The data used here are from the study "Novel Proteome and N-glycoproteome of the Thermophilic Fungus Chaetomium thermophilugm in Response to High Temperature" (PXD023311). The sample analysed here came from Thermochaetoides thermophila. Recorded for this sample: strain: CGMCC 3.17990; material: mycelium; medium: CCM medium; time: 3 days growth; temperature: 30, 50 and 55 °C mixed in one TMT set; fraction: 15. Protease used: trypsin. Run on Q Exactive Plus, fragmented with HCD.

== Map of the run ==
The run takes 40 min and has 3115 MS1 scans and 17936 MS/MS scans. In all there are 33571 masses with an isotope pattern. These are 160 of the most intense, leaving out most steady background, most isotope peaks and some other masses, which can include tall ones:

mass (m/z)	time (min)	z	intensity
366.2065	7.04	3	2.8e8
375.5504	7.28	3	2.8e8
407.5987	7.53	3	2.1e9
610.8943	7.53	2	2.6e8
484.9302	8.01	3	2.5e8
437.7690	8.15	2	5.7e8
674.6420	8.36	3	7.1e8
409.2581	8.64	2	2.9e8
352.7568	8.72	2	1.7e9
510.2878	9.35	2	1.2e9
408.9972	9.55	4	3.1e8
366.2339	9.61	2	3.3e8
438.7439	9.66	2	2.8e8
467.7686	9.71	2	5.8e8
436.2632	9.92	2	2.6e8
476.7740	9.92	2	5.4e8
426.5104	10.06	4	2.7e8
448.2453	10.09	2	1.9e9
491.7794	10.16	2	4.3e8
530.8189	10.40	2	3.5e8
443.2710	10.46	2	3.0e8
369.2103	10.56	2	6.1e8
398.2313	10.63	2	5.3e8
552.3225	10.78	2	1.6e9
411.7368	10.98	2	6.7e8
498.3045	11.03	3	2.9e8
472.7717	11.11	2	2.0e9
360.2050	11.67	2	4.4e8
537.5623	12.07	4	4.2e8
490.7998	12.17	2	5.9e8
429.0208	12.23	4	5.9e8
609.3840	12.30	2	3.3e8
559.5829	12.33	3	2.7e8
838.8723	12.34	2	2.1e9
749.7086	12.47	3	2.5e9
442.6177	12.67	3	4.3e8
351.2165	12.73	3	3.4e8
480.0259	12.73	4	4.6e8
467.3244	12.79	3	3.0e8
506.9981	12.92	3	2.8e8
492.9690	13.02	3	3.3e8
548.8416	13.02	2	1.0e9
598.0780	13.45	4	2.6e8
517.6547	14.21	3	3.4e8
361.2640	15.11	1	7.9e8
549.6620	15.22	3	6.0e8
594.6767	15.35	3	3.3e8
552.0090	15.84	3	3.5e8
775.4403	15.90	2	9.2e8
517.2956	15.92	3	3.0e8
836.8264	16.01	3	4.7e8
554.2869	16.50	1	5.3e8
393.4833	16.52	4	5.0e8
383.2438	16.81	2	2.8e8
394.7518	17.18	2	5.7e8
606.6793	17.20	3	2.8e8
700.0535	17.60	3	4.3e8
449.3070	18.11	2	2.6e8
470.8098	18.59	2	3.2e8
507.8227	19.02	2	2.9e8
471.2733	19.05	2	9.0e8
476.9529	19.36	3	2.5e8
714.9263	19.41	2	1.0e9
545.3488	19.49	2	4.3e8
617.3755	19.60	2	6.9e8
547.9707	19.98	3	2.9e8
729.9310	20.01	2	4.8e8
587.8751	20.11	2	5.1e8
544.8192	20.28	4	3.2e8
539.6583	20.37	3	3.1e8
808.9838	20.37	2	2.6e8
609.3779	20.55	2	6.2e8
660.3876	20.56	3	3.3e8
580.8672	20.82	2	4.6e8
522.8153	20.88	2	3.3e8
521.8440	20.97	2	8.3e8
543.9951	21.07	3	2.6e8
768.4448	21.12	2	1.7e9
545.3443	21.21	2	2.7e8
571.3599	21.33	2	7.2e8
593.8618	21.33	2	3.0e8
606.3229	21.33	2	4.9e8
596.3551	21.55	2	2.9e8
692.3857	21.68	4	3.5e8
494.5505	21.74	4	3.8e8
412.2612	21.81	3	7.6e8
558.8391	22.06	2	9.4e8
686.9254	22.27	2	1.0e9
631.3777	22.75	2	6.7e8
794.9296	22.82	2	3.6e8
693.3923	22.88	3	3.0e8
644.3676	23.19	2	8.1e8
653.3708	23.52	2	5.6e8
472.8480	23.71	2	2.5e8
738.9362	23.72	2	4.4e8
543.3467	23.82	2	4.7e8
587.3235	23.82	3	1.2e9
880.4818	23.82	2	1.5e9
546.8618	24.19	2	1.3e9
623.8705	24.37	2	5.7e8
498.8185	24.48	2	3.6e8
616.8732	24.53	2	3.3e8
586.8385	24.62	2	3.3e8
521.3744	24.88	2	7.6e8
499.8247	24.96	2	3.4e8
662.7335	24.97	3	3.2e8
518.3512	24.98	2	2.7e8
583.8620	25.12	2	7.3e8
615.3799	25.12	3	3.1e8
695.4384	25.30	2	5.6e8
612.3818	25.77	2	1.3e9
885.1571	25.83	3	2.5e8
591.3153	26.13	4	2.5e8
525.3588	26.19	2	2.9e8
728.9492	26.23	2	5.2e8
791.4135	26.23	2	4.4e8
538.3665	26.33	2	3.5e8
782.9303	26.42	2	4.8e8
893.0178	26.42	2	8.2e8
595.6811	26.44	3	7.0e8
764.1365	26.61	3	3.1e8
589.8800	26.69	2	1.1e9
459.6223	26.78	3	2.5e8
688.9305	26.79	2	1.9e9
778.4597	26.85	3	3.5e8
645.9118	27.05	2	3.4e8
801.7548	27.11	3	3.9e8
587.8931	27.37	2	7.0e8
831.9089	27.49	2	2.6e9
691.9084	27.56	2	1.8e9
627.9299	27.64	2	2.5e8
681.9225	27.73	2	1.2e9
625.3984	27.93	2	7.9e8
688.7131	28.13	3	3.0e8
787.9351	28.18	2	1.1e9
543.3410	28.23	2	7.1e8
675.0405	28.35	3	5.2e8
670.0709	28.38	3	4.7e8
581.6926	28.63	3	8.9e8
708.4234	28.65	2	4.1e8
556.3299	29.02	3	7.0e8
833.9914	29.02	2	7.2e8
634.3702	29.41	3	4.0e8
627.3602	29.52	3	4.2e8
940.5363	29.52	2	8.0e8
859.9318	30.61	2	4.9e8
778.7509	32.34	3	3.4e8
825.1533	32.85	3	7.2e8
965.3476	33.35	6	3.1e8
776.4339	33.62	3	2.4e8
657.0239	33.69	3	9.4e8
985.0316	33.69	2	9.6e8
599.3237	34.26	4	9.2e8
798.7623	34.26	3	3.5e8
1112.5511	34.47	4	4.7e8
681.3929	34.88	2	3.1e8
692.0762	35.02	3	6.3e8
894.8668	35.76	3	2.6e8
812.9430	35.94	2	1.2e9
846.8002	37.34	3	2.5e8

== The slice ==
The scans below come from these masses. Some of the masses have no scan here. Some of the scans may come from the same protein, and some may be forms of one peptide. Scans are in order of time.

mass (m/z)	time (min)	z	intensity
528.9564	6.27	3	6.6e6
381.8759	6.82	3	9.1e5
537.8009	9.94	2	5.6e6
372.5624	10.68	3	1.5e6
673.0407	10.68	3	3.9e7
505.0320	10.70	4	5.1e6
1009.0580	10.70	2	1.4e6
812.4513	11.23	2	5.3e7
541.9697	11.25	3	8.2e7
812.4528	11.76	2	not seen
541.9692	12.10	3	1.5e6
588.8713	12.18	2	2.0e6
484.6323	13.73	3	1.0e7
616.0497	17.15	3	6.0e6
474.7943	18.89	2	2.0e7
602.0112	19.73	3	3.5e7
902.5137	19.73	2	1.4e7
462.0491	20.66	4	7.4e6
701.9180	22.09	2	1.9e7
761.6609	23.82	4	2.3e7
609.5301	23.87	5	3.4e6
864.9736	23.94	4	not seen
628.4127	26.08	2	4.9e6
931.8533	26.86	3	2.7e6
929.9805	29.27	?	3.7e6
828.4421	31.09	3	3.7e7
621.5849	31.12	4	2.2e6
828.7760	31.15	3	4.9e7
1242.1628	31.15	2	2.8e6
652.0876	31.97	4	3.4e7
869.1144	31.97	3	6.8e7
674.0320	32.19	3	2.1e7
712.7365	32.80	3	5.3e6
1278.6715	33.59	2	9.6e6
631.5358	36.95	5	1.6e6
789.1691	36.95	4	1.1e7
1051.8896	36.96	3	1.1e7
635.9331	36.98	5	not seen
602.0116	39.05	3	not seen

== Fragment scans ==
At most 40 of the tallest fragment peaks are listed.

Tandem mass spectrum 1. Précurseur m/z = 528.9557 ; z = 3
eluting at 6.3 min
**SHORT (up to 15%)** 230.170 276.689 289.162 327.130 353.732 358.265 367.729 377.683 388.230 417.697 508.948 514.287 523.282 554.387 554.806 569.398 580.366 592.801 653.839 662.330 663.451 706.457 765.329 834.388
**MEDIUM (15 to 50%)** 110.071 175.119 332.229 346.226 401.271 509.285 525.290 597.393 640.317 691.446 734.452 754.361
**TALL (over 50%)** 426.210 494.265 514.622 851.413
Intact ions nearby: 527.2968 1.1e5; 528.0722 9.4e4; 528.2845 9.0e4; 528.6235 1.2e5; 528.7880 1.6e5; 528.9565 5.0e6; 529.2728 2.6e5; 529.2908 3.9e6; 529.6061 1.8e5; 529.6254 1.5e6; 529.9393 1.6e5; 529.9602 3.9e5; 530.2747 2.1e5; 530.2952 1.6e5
Peptide matches: unknown

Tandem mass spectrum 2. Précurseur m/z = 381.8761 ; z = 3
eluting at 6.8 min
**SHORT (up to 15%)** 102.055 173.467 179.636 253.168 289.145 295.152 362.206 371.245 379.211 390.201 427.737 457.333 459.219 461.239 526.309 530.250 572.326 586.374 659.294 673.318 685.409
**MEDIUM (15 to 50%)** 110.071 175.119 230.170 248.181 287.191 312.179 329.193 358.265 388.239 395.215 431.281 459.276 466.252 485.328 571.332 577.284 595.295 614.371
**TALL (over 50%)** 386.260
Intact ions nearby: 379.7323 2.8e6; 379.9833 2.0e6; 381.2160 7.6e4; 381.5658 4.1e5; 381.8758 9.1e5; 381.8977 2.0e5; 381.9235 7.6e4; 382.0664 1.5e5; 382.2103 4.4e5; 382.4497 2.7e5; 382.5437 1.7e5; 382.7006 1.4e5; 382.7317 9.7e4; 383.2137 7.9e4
Peptide matches: {"(tmt)-GVVEAM(ox)HR": "high, 99%"}
Explained peaks:
ion	m/z
Imm-E	102.055
Imm-H	110.071
y1	175.119
cleaved tag	230.170
b1	287.191
y2-NH3	295.152
y2	312.179
a2	358.265
b2	386.260
y3-CH4SO	395.215
a3	457.333
y4-CH4SO	466.252
b3	485.328
y4	530.250
a4	586.374
y5-CH4SO	595.295
b4	614.371
y5	659.294
b5	685.409

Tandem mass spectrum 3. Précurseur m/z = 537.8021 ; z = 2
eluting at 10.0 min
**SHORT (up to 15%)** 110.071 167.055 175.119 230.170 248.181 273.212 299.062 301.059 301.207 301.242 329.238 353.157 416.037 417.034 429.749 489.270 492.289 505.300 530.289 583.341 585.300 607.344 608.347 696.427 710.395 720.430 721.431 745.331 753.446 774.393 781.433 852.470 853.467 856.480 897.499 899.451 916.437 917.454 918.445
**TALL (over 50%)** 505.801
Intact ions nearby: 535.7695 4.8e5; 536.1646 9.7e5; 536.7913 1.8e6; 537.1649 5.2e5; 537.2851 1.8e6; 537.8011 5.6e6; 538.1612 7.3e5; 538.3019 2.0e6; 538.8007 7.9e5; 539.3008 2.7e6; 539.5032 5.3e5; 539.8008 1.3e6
Peptide matches: {"(tmt)-APAGGLGM(ox)R": "fairly high, 90%"}
Explained peaks:
ion	m/z
y1	175.119
cleaved tag	230.170
a1	273.212
b1	301.207
p-CH4SO++	505.801
b5	583.341
b6	696.427
y8-CH4SO	710.395
b7	753.446
y8	774.393

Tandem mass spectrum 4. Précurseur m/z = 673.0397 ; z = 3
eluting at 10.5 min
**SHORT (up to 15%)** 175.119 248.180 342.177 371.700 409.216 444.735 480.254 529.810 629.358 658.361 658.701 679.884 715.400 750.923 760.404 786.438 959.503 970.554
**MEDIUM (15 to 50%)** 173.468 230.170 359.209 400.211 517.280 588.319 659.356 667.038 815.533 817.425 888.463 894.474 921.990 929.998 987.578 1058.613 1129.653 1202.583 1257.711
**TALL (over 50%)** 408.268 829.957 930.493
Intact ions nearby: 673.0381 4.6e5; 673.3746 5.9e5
Peptide matches: {"(tmt)-ESAAATGAAAGDVK(tmt)PSR": "high, 99%"}
Explained peaks:
ion	m/z
y1	175.119
cleaved tag	230.170
y3-NH3	342.177
b1	359.209
y5++	408.268
b3	517.280
y8++	529.810
b4	588.319
y11++	629.358
b5	659.356
p-H2O+++	667.038
y12++	679.884
y13++	715.400
y14++	750.923
b6	760.404
y15++	786.438
y5	815.533
b7	817.425
b14++	829.957
b8	888.463
b9	959.503
y7-NH3	970.554
y7	987.578
y8	1058.613
y9	1129.653
b12	1202.583
y11	1257.711

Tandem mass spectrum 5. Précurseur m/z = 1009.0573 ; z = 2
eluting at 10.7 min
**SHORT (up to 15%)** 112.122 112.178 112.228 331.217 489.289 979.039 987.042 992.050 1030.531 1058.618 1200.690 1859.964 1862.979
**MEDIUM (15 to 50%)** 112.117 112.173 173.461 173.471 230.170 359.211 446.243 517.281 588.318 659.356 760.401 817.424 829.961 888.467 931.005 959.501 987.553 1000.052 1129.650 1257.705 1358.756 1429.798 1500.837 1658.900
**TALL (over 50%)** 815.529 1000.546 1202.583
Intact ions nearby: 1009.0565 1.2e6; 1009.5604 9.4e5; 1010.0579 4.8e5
Same neutral mass as scan 4, at another charge and at about the same time. Recurring here: scan 4's b8, b9, b12, b14++, y5, y8, y9 and y11.
Peptide matches: {"(tmt)-ESAAATGAAAGDVK(tmt)PSR": "high, 99%"}
Explained peaks:
ion	m/z
cleaved tag	230.170
a1	331.217
b1	359.211
b2	446.243
a3	489.289
b3	517.281
b4	588.318
b5	659.356
b6	760.401
y5	815.529
b7	817.424
b14++	829.961
b8	888.467
b9	959.501
p-H2O++	1000.052
p-NH3++	1000.546
b10	1030.531
y8	1058.618
y9	1129.650
y10	1200.690
b12	1202.583
y11	1257.705
y12	1358.756
y13	1429.798
y14	1500.837
b14	1658.900

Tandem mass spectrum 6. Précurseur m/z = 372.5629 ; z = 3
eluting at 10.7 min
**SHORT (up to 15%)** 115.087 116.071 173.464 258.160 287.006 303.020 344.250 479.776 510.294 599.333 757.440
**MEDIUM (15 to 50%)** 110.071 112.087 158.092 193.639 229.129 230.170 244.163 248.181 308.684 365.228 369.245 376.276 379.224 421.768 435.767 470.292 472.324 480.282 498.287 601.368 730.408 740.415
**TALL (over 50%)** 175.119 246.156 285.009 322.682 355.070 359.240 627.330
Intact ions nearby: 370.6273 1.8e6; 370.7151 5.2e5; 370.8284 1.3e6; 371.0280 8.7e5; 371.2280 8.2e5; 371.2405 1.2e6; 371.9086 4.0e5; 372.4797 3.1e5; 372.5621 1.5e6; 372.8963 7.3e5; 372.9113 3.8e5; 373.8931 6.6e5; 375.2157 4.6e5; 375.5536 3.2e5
Peptide matches: {"(tmt)-EREILAR": "medium, 75%", "(tmt)-REEILAR": "very low, 10%", "(tmt)-RELELAR": "very low, 10%"}
Explained peaks, assuming the first:
ion	m/z
Imm-R-NH3	112.087
y1-NH3	158.092
y1	175.119
y2-NH3	229.129
cleaved tag	230.170
y2	246.156
b2++	258.160
b3++	322.682
y3	359.240
b4++	379.224
b5++	435.767
y4	472.324
b2-NH3	498.287
y5	601.368
b3-NH3	627.330
b4-NH3	740.415
b4	757.440

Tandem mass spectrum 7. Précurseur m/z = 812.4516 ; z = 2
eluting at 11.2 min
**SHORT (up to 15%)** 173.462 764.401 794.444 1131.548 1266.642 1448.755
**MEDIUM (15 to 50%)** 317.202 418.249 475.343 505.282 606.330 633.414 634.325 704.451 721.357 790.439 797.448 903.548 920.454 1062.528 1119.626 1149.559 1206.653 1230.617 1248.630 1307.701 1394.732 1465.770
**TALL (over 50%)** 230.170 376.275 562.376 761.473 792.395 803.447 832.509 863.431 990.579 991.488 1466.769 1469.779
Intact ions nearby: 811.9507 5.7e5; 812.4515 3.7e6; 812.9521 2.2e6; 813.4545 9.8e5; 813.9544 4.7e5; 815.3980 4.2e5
Peptide matches: {"(tmt)-STSESAAGAASVK(tmt)": "high, 99%"}
Explained peaks:
ion	m/z
cleaved tag	230.170
b1	317.202
y1	376.275
b2	418.249
y2	475.343
b3	505.282
y3	562.376
a4	606.330
y4	633.414
b4	634.325
y5	704.451
b5	721.357
y6	761.473
a6	764.401
b6	792.395
p-H2O++	803.447
y7	832.509
b7	863.431
y8	903.548
b8	920.454
y9	990.579
b9	991.488
b10	1062.528
y10	1119.626
b11-H2O	1131.548
b11	1149.559
y11	1206.653
b12-H2O	1230.617
b12	1248.630
y12	1307.701

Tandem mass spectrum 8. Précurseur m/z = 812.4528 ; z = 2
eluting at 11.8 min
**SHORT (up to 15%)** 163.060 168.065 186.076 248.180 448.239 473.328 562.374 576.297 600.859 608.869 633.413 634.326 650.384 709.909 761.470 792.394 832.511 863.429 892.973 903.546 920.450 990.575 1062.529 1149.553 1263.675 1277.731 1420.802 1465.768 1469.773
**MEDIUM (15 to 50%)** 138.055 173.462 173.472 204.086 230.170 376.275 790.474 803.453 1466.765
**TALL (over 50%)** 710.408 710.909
The same precursor as scan 7. Shared peaks include that scan's b11, y1, y3, y4, y6, y7, y8 and y9.
Peptide matches: {"(tmt)-STSESAAGAASVK(tmt)": "high, 99%"}
Explained peaks:
ion	m/z
cleaved tag	230.170
y1	376.275
y3	562.374
y4	633.413
b4	634.326
y6	761.470
b6	792.394
p-H2O++	803.453
y7	832.511
b7	863.429
y8	903.546
b8	920.450
y9	990.575
b10	1062.529
b11	1149.553

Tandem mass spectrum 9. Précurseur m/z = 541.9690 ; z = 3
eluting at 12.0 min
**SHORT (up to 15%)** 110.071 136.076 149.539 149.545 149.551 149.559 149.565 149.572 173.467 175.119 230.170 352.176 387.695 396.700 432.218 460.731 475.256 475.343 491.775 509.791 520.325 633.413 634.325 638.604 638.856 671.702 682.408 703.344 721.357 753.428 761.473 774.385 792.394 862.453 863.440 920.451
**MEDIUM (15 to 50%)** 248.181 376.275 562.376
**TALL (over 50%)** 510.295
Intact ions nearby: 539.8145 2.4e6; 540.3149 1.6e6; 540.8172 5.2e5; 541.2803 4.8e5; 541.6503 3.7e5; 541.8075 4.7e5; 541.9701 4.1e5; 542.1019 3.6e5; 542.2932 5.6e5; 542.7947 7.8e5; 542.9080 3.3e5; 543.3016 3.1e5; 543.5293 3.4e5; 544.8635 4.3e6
The same neutral mass as scan 7, in a different charge state. Recurring here: that scan's b5, b6, b8, y1, y2, y3, y4 and y6.
Peptide matches: {"(tmt)-STSESAAGAASVK(tmt)": "high, 99%"}
Explained peaks:
ion	m/z
cleaved tag	230.170
y1	376.275
y2	475.343
y3	562.376
y4	633.413
b4	634.325
b5-H2O	703.344
b5	721.357
y6	761.473
b6-H2O	774.385
b6	792.394
b8	920.451

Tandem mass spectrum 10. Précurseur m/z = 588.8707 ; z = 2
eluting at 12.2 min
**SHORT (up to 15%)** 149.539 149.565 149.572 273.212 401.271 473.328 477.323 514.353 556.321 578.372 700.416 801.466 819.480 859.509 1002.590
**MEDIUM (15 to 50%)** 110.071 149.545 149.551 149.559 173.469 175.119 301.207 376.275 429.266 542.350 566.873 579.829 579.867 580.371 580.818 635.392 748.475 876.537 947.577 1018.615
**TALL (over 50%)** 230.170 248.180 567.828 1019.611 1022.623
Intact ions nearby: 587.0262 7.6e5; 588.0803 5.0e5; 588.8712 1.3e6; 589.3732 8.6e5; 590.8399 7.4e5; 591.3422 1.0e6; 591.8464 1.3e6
Peptide matches: {"(tmt)-AQLGTTK(tmt)": "fairly high, 85%", "(tmt)-AQIGTTK(tmt)": "very low, 10%"}
Mass alone cannot separate the I and L versions.
Explained peaks, assuming the first:
ion	m/z
cleaved tag	230.170
a1	273.212
b1	301.207
y1	376.275
a2	401.271
b2	429.266
y2	477.323
a3	514.353
b3	542.350
y3	578.372
p-H2O++	579.867
p-H2O++ M+1	580.371
y4	635.392
b5	700.416
y5	748.475
b6	801.466
y6-NH3	859.509
y6	876.537

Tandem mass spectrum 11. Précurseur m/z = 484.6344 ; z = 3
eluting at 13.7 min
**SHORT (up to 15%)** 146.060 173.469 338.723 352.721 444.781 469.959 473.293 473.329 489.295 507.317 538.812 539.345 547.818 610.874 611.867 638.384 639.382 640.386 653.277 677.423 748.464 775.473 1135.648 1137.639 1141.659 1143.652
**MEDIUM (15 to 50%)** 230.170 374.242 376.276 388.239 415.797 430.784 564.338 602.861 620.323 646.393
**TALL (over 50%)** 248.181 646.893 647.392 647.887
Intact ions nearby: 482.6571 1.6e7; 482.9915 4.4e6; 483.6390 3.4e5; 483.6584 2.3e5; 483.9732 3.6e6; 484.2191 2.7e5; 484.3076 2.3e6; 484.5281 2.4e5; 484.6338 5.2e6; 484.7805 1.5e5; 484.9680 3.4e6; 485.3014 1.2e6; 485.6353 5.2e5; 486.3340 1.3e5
Peptide matches: {"(tmt)-WFVLGLMK(tmt)": "low, 40%", "(tmt)-WFVLLGMK(tmt)": "very low, 5%"}
These differ by one swap of neighbours.
Explained peaks, assuming the first:
ion	m/z
cleaved tag	230.170
y1	376.276
y2	507.317
y4	677.423
b4	775.473

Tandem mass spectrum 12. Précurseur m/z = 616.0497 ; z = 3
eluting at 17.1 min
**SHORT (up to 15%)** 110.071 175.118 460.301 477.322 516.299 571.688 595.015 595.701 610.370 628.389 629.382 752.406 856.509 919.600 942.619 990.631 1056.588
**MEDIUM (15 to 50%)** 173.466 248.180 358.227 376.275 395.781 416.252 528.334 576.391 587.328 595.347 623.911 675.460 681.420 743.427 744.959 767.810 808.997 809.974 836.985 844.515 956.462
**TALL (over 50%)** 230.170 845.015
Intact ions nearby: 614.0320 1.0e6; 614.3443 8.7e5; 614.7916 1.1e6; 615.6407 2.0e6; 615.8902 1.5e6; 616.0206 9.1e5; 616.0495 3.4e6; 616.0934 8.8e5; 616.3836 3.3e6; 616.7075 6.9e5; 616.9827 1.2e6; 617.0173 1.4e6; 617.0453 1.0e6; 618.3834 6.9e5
Peptide matches: {"(tmt)-QSAINIAEGK(tmt)K(tmt)": "high, 99%"}
Explained peaks:
ion	m/z
cleaved tag	230.170
b1	358.227
y1	376.275
y3++	395.781
y4++	460.301
b3	516.299
p-NH3+++	610.370
b4	629.382
b5	743.427
y10++	744.959
b6	856.509
y4	919.600
y5	990.631
b8	1056.588

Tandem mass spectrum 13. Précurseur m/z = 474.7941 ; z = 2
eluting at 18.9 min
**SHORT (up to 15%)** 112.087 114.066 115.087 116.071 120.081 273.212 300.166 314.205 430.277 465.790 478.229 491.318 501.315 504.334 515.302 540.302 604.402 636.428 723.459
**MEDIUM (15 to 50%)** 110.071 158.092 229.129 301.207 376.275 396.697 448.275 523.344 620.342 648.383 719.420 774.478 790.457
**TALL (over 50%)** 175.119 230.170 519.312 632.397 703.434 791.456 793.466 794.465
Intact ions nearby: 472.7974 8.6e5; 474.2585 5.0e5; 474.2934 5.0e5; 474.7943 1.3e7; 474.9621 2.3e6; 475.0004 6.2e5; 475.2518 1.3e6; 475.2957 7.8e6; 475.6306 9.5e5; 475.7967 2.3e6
Peptide matches: {"(tmt)-AFALAAR": "high, 99%"}
Explained peaks:
ion	m/z
Imm-R-NH3	112.087
Imm-F	120.081
y1-NH3	158.092
y1	175.119
y2-NH3	229.129
cleaved tag	230.170
a1	273.212
y3-NH3	300.166
b1	301.207
y4	430.277
b2	448.275
p-H2O++	465.790
a3	491.318
y5	501.315
b3	519.312
a4	604.402
b4	632.397
y6	648.383
b5	703.434
b6	774.478

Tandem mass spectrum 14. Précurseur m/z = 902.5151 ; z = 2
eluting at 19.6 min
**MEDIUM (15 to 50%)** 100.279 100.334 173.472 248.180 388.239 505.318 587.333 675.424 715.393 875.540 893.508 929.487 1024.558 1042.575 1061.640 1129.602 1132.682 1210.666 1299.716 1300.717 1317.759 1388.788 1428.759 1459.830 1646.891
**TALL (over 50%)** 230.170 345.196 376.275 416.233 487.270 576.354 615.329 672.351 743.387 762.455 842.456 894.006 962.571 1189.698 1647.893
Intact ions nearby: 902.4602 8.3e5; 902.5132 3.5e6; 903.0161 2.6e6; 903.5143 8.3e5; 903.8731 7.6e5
Peptide matches: {"(tmt)-DAAQGAVSLSVAEK(tmt)": "high, 99%"}
Explained peaks:
ion	m/z
cleaved tag	230.170
b1	345.196
y1	376.275
a2	388.239
b2	416.233
b3	487.270
y2	505.318
y3	576.354
a4	587.333
b4	615.329
b5	672.351
y4	675.424
a6	715.393
b6	743.387
y5	762.455
b7	842.456
y6	875.540
p-H2O++	893.508
p-NH3++	894.006
b8	929.487
y7	962.571
b9-H2O	1024.558
b9	1042.575
y8	1061.640
b10	1129.602
y9	1132.682
y10	1189.698
b11-H2O	1210.666
b12	1299.716
b12 M+1	1300.717
y11	1317.759
y12	1388.788
b13	1428.759
y13	1459.830

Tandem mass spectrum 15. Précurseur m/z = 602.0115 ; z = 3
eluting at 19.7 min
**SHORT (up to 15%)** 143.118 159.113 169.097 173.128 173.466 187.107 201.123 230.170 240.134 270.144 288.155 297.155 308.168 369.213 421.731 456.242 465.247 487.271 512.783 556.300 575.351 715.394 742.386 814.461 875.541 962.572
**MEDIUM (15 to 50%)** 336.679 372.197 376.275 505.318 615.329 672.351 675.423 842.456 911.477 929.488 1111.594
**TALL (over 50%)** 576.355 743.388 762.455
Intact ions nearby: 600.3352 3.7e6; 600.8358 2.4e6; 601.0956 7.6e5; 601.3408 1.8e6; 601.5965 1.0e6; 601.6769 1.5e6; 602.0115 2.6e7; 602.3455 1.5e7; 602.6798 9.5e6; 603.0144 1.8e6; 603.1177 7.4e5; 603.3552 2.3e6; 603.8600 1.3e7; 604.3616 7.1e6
The same neutral mass as scan 14, at another charge and at about the same time. Recurring here: scan 14's b8, y1, y2, y3, y4, y5, y6 and y7.
Peptide matches: {"(tmt)-DAAQGAVSLSVAEK(tmt)": "high, 99%"}
Explained peaks:
ion	m/z
internal-VS-CO	159.113
internal-VS-H2O	169.097
internal-SL-CO	173.128
internal-VS	187.107
internal-SL	201.123
cleaved tag	230.170
internal-SLS-H2O	270.144
internal-SLS	288.155
y1	376.275
b3	487.271
y2	505.318
y3	576.355
b4	615.329
b5	672.351
y4	675.423
a6	715.394
b6	743.388
y5	762.455
a7	814.461
b7	842.456
y6	875.541
b8-H2O	911.477
b8	929.488
y7	962.572
b10-H2O	1111.594

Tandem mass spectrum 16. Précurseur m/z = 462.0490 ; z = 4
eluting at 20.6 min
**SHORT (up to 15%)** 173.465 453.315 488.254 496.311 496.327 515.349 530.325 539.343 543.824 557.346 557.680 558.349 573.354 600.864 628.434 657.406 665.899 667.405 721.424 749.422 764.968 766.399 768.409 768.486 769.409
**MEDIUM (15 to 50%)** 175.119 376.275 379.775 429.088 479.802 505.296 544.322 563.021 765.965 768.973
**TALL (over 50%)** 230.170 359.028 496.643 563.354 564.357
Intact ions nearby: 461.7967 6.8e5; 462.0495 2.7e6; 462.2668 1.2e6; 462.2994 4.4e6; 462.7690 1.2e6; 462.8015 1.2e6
Peptide matches: {"(tmt)-EEIK(tmt)EILRK(tmt)": "fairly high, 95%"}
Explained peaks:
ion	m/z
cleaved tag	230.170
y1	376.275
y4++	379.775
y7+++	453.315
b4++	479.802
b2	488.254
y8+++	496.327
y2-NH3	515.349
b5++	544.322
b6++	600.864
y3-NH3	628.434
b7++	657.406

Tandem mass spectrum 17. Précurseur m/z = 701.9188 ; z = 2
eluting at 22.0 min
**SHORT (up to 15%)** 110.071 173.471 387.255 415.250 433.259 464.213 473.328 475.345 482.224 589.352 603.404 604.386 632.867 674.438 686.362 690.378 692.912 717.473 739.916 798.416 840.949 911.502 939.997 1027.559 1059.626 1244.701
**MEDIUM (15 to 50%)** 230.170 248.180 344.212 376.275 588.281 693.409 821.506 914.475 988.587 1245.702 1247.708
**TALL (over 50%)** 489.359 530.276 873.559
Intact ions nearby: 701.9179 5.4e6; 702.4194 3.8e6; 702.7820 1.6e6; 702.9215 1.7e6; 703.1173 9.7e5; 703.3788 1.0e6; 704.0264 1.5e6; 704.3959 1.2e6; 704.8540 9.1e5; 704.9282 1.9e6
Peptide matches: {"(tmt)-NAN(deam)GVLDLK(tmt)": "high, 99%"}
Explained peaks:
ion	m/z
cleaved tag	230.170
b1	344.212
y1	376.275
a2	387.255
b2	415.250
y2	489.359
b3	530.276
y3	604.386
b5	686.362
p-H2O++	692.912
p-NH3++	693.409
y4	717.473
y6	873.559
b7	914.475
y7	988.587
b8	1027.559
y8	1059.626

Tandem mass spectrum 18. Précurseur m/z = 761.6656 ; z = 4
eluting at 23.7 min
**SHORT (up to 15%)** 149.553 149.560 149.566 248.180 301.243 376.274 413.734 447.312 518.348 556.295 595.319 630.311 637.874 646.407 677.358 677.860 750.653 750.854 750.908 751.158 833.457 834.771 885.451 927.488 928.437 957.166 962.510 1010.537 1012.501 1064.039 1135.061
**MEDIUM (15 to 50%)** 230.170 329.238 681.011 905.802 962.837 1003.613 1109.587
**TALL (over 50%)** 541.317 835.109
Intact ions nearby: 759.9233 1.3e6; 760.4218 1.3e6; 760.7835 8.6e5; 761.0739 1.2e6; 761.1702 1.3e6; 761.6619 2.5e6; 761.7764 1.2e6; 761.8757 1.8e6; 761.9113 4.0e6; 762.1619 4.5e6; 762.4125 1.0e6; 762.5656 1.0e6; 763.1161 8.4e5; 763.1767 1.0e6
Peptide matches: {"(tmt)-VPDERPTPQELYDRDPFIQAAK(tmt)": "fairly high, 90%"}
Explained peaks:
ion	m/z
cleaved tag	230.170
a1	301.243
b1	329.238
y1	376.274
b5++	413.734
y2	447.312
y3	518.348
b3	541.317
y9++	637.874
y4	646.407
b15+++	681.011
y12++	833.457
y19+++	835.109
b13++	885.451
y21+++	905.802
y7	1003.613
y15++	1010.537
b15-NH3++	1012.501
y17++	1109.587

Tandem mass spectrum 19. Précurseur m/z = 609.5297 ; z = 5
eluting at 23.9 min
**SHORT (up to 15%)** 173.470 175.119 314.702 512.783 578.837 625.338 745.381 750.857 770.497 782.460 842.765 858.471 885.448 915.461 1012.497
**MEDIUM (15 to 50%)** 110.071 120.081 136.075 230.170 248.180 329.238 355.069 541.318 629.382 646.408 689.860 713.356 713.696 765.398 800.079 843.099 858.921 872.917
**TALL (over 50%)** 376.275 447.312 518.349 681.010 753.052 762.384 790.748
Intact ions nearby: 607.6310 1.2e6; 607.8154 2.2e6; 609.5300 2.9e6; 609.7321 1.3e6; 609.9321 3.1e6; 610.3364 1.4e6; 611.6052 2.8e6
Same neutral mass as scan 18, in a different charge state and at about the same time. Shared peaks include scan 18's b1, b3, b13++, b15+++, y1, y2, y3 and y4.
Peptide matches: {"(tmt)-VPDERPTPQELYDRDPFIQAAK(tmt)": "high, 99%"}
Explained peaks:
ion	m/z
Imm-F	120.081
Imm-Y	136.075
cleaved tag	230.170
b1	329.238
y1	376.275
y2	447.312
b7++	512.783
y3	518.349
b3	541.318
b9++	625.338
y4-NH3	629.382
y4	646.408
b15+++	681.010
b10++	689.860
b16+++	713.356
b16+++ M+1	713.696
b17+++	762.384
b18+++	800.079
b19+++	842.765
b19+++ M+1	843.099
b13++	885.448
b15-NH3++	1012.497

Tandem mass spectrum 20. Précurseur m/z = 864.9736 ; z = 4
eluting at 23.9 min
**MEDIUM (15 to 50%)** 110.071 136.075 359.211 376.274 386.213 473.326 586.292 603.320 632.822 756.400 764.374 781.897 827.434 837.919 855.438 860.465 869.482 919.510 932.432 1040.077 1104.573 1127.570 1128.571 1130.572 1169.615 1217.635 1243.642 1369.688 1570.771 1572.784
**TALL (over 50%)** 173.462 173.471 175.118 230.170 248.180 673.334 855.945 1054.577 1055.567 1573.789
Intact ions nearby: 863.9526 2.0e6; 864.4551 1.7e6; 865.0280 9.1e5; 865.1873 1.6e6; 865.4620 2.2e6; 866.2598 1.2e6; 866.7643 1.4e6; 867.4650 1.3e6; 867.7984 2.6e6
Peptide matches: none found

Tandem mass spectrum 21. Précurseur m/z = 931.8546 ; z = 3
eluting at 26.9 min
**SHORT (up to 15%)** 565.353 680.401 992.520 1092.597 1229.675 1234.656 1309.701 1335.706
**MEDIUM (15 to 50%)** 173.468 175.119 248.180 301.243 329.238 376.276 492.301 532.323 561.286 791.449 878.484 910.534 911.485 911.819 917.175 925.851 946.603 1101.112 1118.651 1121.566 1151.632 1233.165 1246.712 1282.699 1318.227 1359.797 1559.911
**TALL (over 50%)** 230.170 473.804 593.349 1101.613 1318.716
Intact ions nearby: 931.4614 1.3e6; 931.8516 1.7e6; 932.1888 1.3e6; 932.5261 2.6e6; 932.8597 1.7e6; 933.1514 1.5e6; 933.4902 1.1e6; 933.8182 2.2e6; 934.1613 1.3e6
Peptide matches: {"(tmt)-VYTPTSNEITVLQGD(cam)K(tmt)PIFR": "low, 50%"}
Explained peaks:
ion	m/z
y1	175.119
cleaved tag	230.170
a1	301.243
b1	329.238
b2	492.301
y4	532.323
a3	565.353
b3	593.349
y9++	680.401
b5	791.449
b6	878.484
p-H2O+++	925.851
b7	992.520
y17-NH3++	1092.597
y17++	1101.112
y7-NH3	1101.613
y7	1118.651
b8	1121.566
y18++	1151.632
y8-NH3	1229.675
y19++	1233.165
b9	1234.656
y8	1246.712
b10	1335.706
y9	1359.797
y11	1559.911

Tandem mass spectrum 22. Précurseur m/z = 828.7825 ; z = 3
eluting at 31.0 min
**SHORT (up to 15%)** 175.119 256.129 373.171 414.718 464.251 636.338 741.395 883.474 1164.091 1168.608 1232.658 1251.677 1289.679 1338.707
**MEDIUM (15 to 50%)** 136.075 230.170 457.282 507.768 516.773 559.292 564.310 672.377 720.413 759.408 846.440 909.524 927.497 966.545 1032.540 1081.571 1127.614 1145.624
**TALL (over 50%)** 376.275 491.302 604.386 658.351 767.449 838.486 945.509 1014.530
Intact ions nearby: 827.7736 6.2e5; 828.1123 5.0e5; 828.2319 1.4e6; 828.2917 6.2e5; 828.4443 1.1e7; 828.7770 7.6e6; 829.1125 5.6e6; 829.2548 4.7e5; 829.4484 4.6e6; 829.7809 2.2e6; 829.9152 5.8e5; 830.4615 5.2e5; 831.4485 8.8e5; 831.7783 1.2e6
Peptide matches: {"(tmt)-VDDISSVSISGLDGAAYIDK(tmt) as its M+1 isotope": "high, 99%"}
Explained peaks:
ion	m/z
Imm-Y	136.075
cleaved tag	230.170
internal-SGLD	373.171
y1	376.275
y2	491.302
b3	559.292
y3	604.386
b4	672.377
b5-H2O	741.395
b5	759.408
y4	767.449
y5	838.486
b6	846.440
y6	909.524
b7-H2O	927.497
b7	945.509
y7	966.545
b8-H2O	1014.530
b8	1032.540
y8	1081.571
b9-H2O	1127.614
b9	1145.624
b10	1232.658
y10	1251.677
b11	1289.679
y11	1338.707

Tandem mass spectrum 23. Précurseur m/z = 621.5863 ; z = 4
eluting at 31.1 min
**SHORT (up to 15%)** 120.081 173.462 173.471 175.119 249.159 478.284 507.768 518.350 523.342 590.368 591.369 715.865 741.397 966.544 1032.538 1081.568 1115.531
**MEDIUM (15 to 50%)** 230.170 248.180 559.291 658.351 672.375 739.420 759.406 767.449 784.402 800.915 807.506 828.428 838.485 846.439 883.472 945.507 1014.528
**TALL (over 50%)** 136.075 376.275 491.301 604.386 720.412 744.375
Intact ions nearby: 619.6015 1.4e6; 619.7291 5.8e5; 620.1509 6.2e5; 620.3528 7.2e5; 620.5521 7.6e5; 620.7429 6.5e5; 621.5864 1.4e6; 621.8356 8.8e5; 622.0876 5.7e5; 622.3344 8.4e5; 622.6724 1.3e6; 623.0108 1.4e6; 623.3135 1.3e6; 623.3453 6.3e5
Peptide matches: {"(tmt)-VDDISSVSISGLDGAAYIDK(tmt)": "high, 99%"}
Explained peaks:
ion	m/z
Imm-Y	136.075
cleaved tag	230.170
y1	376.275
y2	491.301
b3	559.291
y3	604.386
b4	672.375
b5-H2O	741.397
b5	759.406
y4	767.449
b6-H2O	828.428
y5	838.485
b6	846.439
b7	945.507
y7	966.544
b8-H2O	1014.528
b8	1032.538
y8	1081.568

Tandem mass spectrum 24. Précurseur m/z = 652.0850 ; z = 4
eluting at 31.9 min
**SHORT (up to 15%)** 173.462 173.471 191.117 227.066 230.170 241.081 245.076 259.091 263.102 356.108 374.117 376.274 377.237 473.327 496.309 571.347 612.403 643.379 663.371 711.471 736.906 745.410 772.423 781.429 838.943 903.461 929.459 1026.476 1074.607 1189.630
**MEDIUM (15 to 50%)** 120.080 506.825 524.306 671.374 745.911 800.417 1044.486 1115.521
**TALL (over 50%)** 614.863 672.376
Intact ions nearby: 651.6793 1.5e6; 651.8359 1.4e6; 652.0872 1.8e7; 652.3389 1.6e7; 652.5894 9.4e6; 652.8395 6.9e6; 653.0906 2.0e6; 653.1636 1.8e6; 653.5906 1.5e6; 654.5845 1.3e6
Peptide matches: {"(tmt)-FFFEEDAFDSEGNLVRPK(tmt)": "high, 99%"}
Explained peaks:
ion	m/z
Imm-F	120.080
internal-ED-H2O	227.066
cleaved tag	230.170
internal-EE-H2O	241.081
internal-ED	245.076
internal-EE	259.091
internal-FD	263.102
internal-EED-H2O	356.108
internal-EED	374.117
y1	376.274
b1	377.237
y2	473.327
a2	496.309
y7++	506.825
b2	524.306
y8++	571.347
y3-NH3	612.403
y9++	614.863
a3	643.379
y10-H2O++	663.371
b3	671.374
y10++	672.376
y4-NH3	711.471
y11-H2O++	736.906
y11++	745.911
y12-H2O++	772.423
y12++	781.429
b4	800.417
y13++	838.943
y14++	903.461
b5	929.459
b6-H2O	1026.476
b6	1044.486
b7	1115.521

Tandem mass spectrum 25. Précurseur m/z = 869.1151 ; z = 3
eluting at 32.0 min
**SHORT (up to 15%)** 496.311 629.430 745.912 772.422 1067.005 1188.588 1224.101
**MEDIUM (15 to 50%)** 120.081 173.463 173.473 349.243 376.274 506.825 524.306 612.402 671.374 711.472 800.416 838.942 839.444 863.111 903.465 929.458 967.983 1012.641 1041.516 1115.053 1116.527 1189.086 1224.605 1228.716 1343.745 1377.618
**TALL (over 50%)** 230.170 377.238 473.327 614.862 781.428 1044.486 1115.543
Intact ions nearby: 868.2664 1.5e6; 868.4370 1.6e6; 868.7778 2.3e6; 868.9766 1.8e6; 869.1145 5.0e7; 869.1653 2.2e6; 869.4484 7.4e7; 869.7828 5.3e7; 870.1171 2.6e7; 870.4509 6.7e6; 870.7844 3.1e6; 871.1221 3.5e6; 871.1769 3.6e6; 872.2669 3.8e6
Same neutral mass as scan 24, in a different charge state and at about the same time. Recurring here: that scan's y1, y2, y7++, y9++, y11++, y12++, y13++ and y14++.
Peptide matches: {"(tmt)-FFFEEDAFDSEGNLVRPK(tmt)": "high, 99%"}
Explained peaks:
ion	m/z
Imm-F	120.081
cleaved tag	230.170
a1	349.243
y1	376.274
b1	377.238
y2	473.327
a2	496.311
y7++	506.825
b2	524.306
y3-NH3	612.402
y9++	614.862
y3	629.430
b3	671.374
y4-NH3	711.472
y11++	745.912
y12-H2O++	772.422
y12++	781.428
b4	800.416
y13++	838.942
y13++ M+1	839.444
p-H2O+++	863.111
y14++	903.465
b5	929.458
y15++	967.983
y7	1012.641
y16++	1041.516
b6	1044.486
b16++	1067.005
y17++	1115.053
y9	1228.716
y10	1343.745
b9	1377.618

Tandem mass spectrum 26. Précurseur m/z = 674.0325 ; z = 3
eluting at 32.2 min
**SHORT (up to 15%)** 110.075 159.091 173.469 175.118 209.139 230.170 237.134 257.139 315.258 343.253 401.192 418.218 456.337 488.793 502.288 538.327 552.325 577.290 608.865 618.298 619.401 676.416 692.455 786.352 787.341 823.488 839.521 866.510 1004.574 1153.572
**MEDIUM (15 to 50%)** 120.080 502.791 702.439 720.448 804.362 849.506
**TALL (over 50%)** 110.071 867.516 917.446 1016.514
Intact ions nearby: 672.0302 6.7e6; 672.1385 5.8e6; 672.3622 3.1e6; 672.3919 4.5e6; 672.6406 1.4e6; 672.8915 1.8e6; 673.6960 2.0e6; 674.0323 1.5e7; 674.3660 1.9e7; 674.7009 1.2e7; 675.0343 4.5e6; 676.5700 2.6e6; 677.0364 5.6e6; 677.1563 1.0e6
Peptide matches: {"(tmt)-IIYTFHVIEGAEGWR": "high, 99%"}
Explained peaks:
ion	m/z
Imm-H	110.071
Imm-F	120.080
Imm-W	159.091
y1	175.118
internal-HV-CO	209.139
cleaved tag	230.170
internal-HV	237.134
a1	315.258
b1	343.253
y3-NH3	401.192
y3	418.218
b2	456.337
b6++	502.791
b7++	552.325
y10++	577.290
b8++	608.865
y5	618.298
b3	619.401
a4	692.455
b4-H2O	702.439
b4	720.448
y7-H2O	786.352
y7-NH3	787.341
y7	804.362
a5	839.521
b5-H2O	849.506
b5	867.516
y8	917.446
b6	1004.574
y9	1016.514
y10	1153.572

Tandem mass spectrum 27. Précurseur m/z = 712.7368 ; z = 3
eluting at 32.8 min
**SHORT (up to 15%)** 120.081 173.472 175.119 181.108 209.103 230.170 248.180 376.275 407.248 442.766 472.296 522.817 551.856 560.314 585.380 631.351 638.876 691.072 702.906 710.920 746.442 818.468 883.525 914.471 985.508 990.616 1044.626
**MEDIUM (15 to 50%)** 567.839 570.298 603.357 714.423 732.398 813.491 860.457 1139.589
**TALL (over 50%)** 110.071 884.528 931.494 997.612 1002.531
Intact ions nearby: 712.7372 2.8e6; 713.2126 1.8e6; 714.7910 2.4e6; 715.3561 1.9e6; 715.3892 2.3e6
Peptide matches: {"(tmt)-LELEVAIHAAQTAANISR": "high, 99%"}
Explained peaks:
ion	m/z
Imm-H	110.071
y1	175.119
internal-HA-CO	181.108
internal-HA	209.103
cleaved tag	230.170
b2	472.296
y5	560.314
b8++	567.839
y11++	570.298
b3	585.380
b9++	603.357
y6	631.351
b10++	638.876
b11++	702.906
b4	714.423
y7	732.398
b5	813.491
y8	860.457
b6	884.528
y9-NH3	914.471
y9	931.494
y10-NH3	985.508
b7	997.612
y10	1002.531
y11	1139.589

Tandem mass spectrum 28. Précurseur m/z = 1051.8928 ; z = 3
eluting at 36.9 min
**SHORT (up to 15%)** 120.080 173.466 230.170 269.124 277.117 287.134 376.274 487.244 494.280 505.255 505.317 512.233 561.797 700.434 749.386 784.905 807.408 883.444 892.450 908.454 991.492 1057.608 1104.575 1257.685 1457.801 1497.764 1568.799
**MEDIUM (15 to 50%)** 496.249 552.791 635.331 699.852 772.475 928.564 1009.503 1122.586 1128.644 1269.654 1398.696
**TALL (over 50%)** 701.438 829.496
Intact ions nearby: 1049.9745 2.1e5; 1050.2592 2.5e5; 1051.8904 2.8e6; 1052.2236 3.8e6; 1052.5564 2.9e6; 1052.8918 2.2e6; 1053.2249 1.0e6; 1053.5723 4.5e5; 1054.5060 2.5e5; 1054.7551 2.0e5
Peptide matches: {"(tmt)-TYPSETTLFEVAQSIEAEVGAPVEK(tmt)": "high, 99%"}
Explained peaks:
ion	m/z
Imm-F	120.080
cleaved tag	230.170
internal-AQS-H2O	269.124
internal-FE	277.117
internal-AQS	287.134
y1	376.274
b2	494.280
y2	505.317
y4	701.438
y5	772.475
b5	807.408
y6	829.496
b6	908.454
y7	928.564
b7-H2O	991.492
b7	1009.503
y8	1057.608
b8-H2O	1104.575
b8	1122.586
y9	1128.644
y10	1257.685
b9	1269.654
b10	1398.696
y12	1457.801
b11	1497.764
b12	1568.799

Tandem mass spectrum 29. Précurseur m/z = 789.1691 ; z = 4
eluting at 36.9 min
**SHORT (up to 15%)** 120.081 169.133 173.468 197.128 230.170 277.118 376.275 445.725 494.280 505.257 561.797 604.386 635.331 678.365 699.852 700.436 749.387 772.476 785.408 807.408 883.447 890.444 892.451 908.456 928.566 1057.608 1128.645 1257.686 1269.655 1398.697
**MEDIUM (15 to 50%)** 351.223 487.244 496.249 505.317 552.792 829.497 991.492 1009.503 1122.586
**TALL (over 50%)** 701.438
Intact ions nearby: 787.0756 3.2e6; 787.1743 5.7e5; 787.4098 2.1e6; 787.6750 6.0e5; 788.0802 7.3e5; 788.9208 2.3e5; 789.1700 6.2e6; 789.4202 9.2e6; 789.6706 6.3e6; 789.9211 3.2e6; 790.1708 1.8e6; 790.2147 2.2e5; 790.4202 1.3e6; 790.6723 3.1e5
Same neutral mass as scan 28, at another charge and at about the same time. Recurring here: that scan's y2, y4, y5, y6, y7, y8, y9 and y10.
Peptide matches: {"(tmt)-TYPSETTLFEVAQSIEAEVGAPVEK(tmt)": "high, 99%"}
Explained peaks:
ion	m/z
Imm-F	120.081
internal-PV-CO	169.133
internal-PV	197.128
cleaved tag	230.170
internal-FE	277.118
y4++	351.223
y1	376.275
b2	494.280
y2	505.317
y3	604.386
b4	678.365
y4	701.438
y5	772.476
b5	807.408
y6	829.497
b6-H2O	890.444
b6	908.456
y7	928.566
b7-H2O	991.492
b7	1009.503
y8	1057.608
b8	1122.586
y9	1128.645
y10	1257.686
b9	1269.655
b10	1398.697

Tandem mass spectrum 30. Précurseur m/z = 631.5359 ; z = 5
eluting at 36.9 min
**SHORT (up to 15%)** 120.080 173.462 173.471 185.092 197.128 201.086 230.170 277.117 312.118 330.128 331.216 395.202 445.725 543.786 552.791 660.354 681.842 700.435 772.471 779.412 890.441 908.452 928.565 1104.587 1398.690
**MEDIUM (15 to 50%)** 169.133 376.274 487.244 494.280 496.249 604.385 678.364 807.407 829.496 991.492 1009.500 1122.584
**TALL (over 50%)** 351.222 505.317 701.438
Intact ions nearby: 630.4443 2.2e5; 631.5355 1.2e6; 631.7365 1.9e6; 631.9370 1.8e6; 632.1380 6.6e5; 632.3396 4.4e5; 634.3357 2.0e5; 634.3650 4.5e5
Same neutral mass as scan 29, at another charge and at about the same time. Recurring here: scan 29's y1, y2, y3, y4, y4++, y5, y6 and y7.
Peptide matches: {"(tmt)-TYPSETTLFEVAQSIEAEVGAPVEK(tmt)": "high, 99%"}
Explained peaks:
ion	m/z
Imm-F	120.080
internal-PV-CO	169.133
internal-PS	185.092
internal-PV	197.128
internal-EA	201.086
cleaved tag	230.170
internal-FE	277.117
internal-EAE-H2O	312.118
internal-EAE	330.128
b1	331.216
y4++	351.222
y1	376.274
b2	494.280
y2	505.317
y3	604.385
b4-H2O	660.354
b4	678.364
y4	701.438
y5	772.471
a5	779.412
b5	807.407
y6	829.496
b6-H2O	890.441
b6	908.452
y7	928.565
b7-H2O	991.492
b7	1009.500
b8	1122.584
b10	1398.690

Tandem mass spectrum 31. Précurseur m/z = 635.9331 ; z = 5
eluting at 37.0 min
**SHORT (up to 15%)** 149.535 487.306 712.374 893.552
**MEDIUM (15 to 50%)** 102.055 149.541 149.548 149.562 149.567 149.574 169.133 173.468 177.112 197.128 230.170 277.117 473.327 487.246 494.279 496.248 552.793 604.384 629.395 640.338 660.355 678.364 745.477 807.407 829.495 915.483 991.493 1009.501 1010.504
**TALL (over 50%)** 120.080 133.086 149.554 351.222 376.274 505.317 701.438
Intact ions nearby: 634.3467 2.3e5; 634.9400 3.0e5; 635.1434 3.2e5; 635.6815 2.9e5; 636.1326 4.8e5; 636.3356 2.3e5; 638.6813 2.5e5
Peptide matches: {"(tmt)-TYPSETTLFEVAQSIEAEVGAPVEK(tmt) with a sodium ion in place of a proton (+21.982 Da) (unlocalised)": "low, 40%"}
Explained peaks:
ion	m/z
Imm-E	102.055
Imm-F	120.080
internal-PV-CO	169.133
internal-PV	197.128
cleaved tag	230.170
internal-FE	277.117
y4++	351.222
y1	376.274
y2-H2O	487.306
b2	494.279
y2	505.317
y3	604.384
y10++	640.338
b4-H2O	660.355
b4	678.364
y4	701.438
b5	807.407
y6	829.495
b7-H2O	991.493
b7	1009.501
b7 M+1	1010.504

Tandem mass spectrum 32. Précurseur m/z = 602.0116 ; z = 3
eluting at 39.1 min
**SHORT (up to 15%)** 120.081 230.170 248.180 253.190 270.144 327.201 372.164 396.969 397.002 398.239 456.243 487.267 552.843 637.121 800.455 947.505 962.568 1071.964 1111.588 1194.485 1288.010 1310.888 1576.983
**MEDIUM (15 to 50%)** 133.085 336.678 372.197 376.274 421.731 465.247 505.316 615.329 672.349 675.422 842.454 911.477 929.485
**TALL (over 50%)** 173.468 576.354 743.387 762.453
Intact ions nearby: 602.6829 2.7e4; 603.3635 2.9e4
Same precursor as scan 15, but 19 min later. Recurring here: that scan's b7, b8, y1, y2, y3, y4, y5 and y7.
Peptide matches: {"(tmt)-DAAQGAVSLSVAEK(tmt)": "high, 99%"}
Explained peaks:
ion	m/z
cleaved tag	230.170
y1	376.274
b3	487.267
y2	505.316
y3	576.354
b4	615.329
b5	672.349
y4	675.422
b6	743.387
y5	762.453
b7	842.454
b8-H2O	911.477
b8	929.485
y7	962.568
b10-H2O	1111.588

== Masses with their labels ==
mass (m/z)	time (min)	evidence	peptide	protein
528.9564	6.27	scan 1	no label	-
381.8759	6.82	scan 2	(tmt)-GVVEAM(ox)HR	Prohibitin-like protein (G0SAB8)
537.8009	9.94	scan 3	(tmt)-APAGGLGM(ox)R	MAP kinase kinase-like protein (G0SDA6)
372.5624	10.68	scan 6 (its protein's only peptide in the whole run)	(tmt)-EREILAR (uncertain)	Putative homeostasis protein (G0RZ60), if the peptide is right (rests on one peptide)
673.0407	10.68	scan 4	(tmt)-ESAAATGAAAGDVK(tmt)PSR	Uncharacterized protein (G0SE39)
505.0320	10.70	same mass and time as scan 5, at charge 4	(tmt)-ESAAATGAAAGDVK(tmt)PSR	Uncharacterized protein (G0SE39)
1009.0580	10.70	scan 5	(tmt)-ESAAATGAAAGDVK(tmt)PSR	Uncharacterized protein (G0SE39)
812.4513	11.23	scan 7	(tmt)-STSESAAGAASVK(tmt)	Glucose-6-phosphate 1-epimerase (G0SCY8)
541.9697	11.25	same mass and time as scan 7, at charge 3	(tmt)-STSESAAGAASVK(tmt)	Glucose-6-phosphate 1-epimerase (G0SCY8)
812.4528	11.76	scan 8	(tmt)-STSESAAGAASVK(tmt)	Glucose-6-phosphate 1-epimerase (G0SCY8)
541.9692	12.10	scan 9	(tmt)-STSESAAGAASVK(tmt)	Glucose-6-phosphate 1-epimerase (G0SCY8)
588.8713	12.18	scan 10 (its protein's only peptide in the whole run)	(tmt)-AQLGTTK(tmt)	General negative regulator of transcription subunit 4 (G0S8U0) (rests on one peptide)
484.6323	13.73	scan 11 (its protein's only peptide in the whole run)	(tmt)-WFVLGLMK(tmt) (only a guess)	DNA primase (G0S2A9), if the peptide is right (rests on one peptide)
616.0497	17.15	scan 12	(tmt)-QSAINIAEGK(tmt)K(tmt)	Prohibitin-like protein (G0SAB8)
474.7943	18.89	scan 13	(tmt)-AFALAAR	Uncharacterized protein (G0SE39)
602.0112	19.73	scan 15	(tmt)-DAAQGAVSLSVAEK(tmt)	Prohibitin-like protein (G0SAB8)
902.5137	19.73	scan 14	(tmt)-DAAQGAVSLSVAEK(tmt)	Prohibitin-like protein (G0SAB8)
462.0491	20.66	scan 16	(tmt)-EEIK(tmt)EILRK(tmt)	C2H2-type domain-containing protein (G0SEG7)
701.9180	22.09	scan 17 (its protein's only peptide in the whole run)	(tmt)-NAN(deam)GVLDLK(tmt)	SUMO-conjugating enzyme UBC9 (G0SEB3) (rests on one peptide)
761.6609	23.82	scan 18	(tmt)-VPDERPTPQELYDRDPFIQAAK(tmt)	MAP kinase kinase-like protein (G0SDA6)
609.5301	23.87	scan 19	(tmt)-VPDERPTPQELYDRDPFIQAAK(tmt)	MAP kinase kinase-like protein (G0SDA6)
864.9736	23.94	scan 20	no label	-
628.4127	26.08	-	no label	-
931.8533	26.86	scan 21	(tmt)-VYTPTSNEITVLQGD(cam)K(tmt)PIFR (only a guess)	Glucose-6-phosphate 1-epimerase (G0SCY8), if the peptide is right
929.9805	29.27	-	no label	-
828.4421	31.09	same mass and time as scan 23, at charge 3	(tmt)-VDDISSVSISGLDGAAYIDK(tmt)	Glucose-6-phosphate 1-epimerase (G0SCY8)
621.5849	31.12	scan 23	(tmt)-VDDISSVSISGLDGAAYIDK(tmt)	Glucose-6-phosphate 1-epimerase (G0SCY8)
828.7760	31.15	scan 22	(tmt)-VDDISSVSISGLDGAAYIDK(tmt) as its M+1 isotope	Glucose-6-phosphate 1-epimerase (G0SCY8)
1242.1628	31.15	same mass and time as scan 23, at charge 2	(tmt)-VDDISSVSISGLDGAAYIDK(tmt)	Glucose-6-phosphate 1-epimerase (G0SCY8)
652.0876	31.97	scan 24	(tmt)-FFFEEDAFDSEGNLVRPK(tmt)	Uncharacterized protein (G0SE38)
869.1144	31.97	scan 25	(tmt)-FFFEEDAFDSEGNLVRPK(tmt)	Uncharacterized protein (G0SE38)
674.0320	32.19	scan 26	(tmt)-IIYTFHVIEGAEGWR	Uncharacterized protein (G0SE38)
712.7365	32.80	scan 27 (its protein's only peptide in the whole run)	(tmt)-LELEVAIHAAQTAANISR	Uncharacterized protein (G0RYR8) (rests on one peptide)
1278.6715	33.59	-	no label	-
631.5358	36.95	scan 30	(tmt)-TYPSETTLFEVAQSIEAEVGAPVEK(tmt)	C2H2-type domain-containing protein (G0SEG7)
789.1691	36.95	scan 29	(tmt)-TYPSETTLFEVAQSIEAEVGAPVEK(tmt)	C2H2-type domain-containing protein (G0SEG7)
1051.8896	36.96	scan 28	(tmt)-TYPSETTLFEVAQSIEAEVGAPVEK(tmt)	C2H2-type domain-containing protein (G0SEG7)
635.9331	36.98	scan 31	(tmt)-TYPSETTLFEVAQSIEAEVGAPVEK(tmt) with a sodium ion in place of a proton (+21.982 Da); the site is not settled (only a guess)	C2H2-type domain-containing protein (G0SEG7), if the peptide is right
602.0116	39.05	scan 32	(tmt)-DAAQGAVSLSVAEK(tmt)	Prohibitin-like protein (G0SAB8)

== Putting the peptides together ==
- Scans 2, 12, 14, 15 and 32: 3 peptides of Prohibitin-like protein (CTHT_0041710, G0SAB8, Chaetomium thermophilum). These scans cover residues 237-244, 264-274 and 322-335 of its 421 residues.
- Scans 3, 18 and 19: 2 peptides of MAP kinase kinase-like protein (CTHT_0051090, G0SDA6, Chaetomium thermophilum). These scans cover residues 30-38 and 300-321 of its 484 residues.
- Scans 4, 5 and 13: 2 peptides of Uncharacterized protein (CTHT_0062310, G0SE39, Chaetomium thermophilum). These scans cover residues 75-91 and 135-141 of its 401 residues.
- Scans 7, 8, 9, 22 and 23: 2 peptides of Glucose-6-phosphate 1-epimerase (CTHT_0058850, G0SCY8, Chaetomium thermophilum). These scans cover residues 119-131 and 194-213 of its 335 residues. Scan 21 may belong here too.
- Scans 16, 28, 29 and 30: 2 peptides of C2H2-type domain-containing protein (CTHT_0063690, G0SEG7, Chaetomium thermophilum). These scans cover residues 260-284 and 510-518 of its 545 residues. Scan 31 may belong here too.
- Scans 24, 25 and 26: 2 peptides of Uncharacterized protein (CTHT_0062300, G0SE38, Chaetomium thermophilum). These scans cover residues 80-97 and 289-303 of its 322 residues.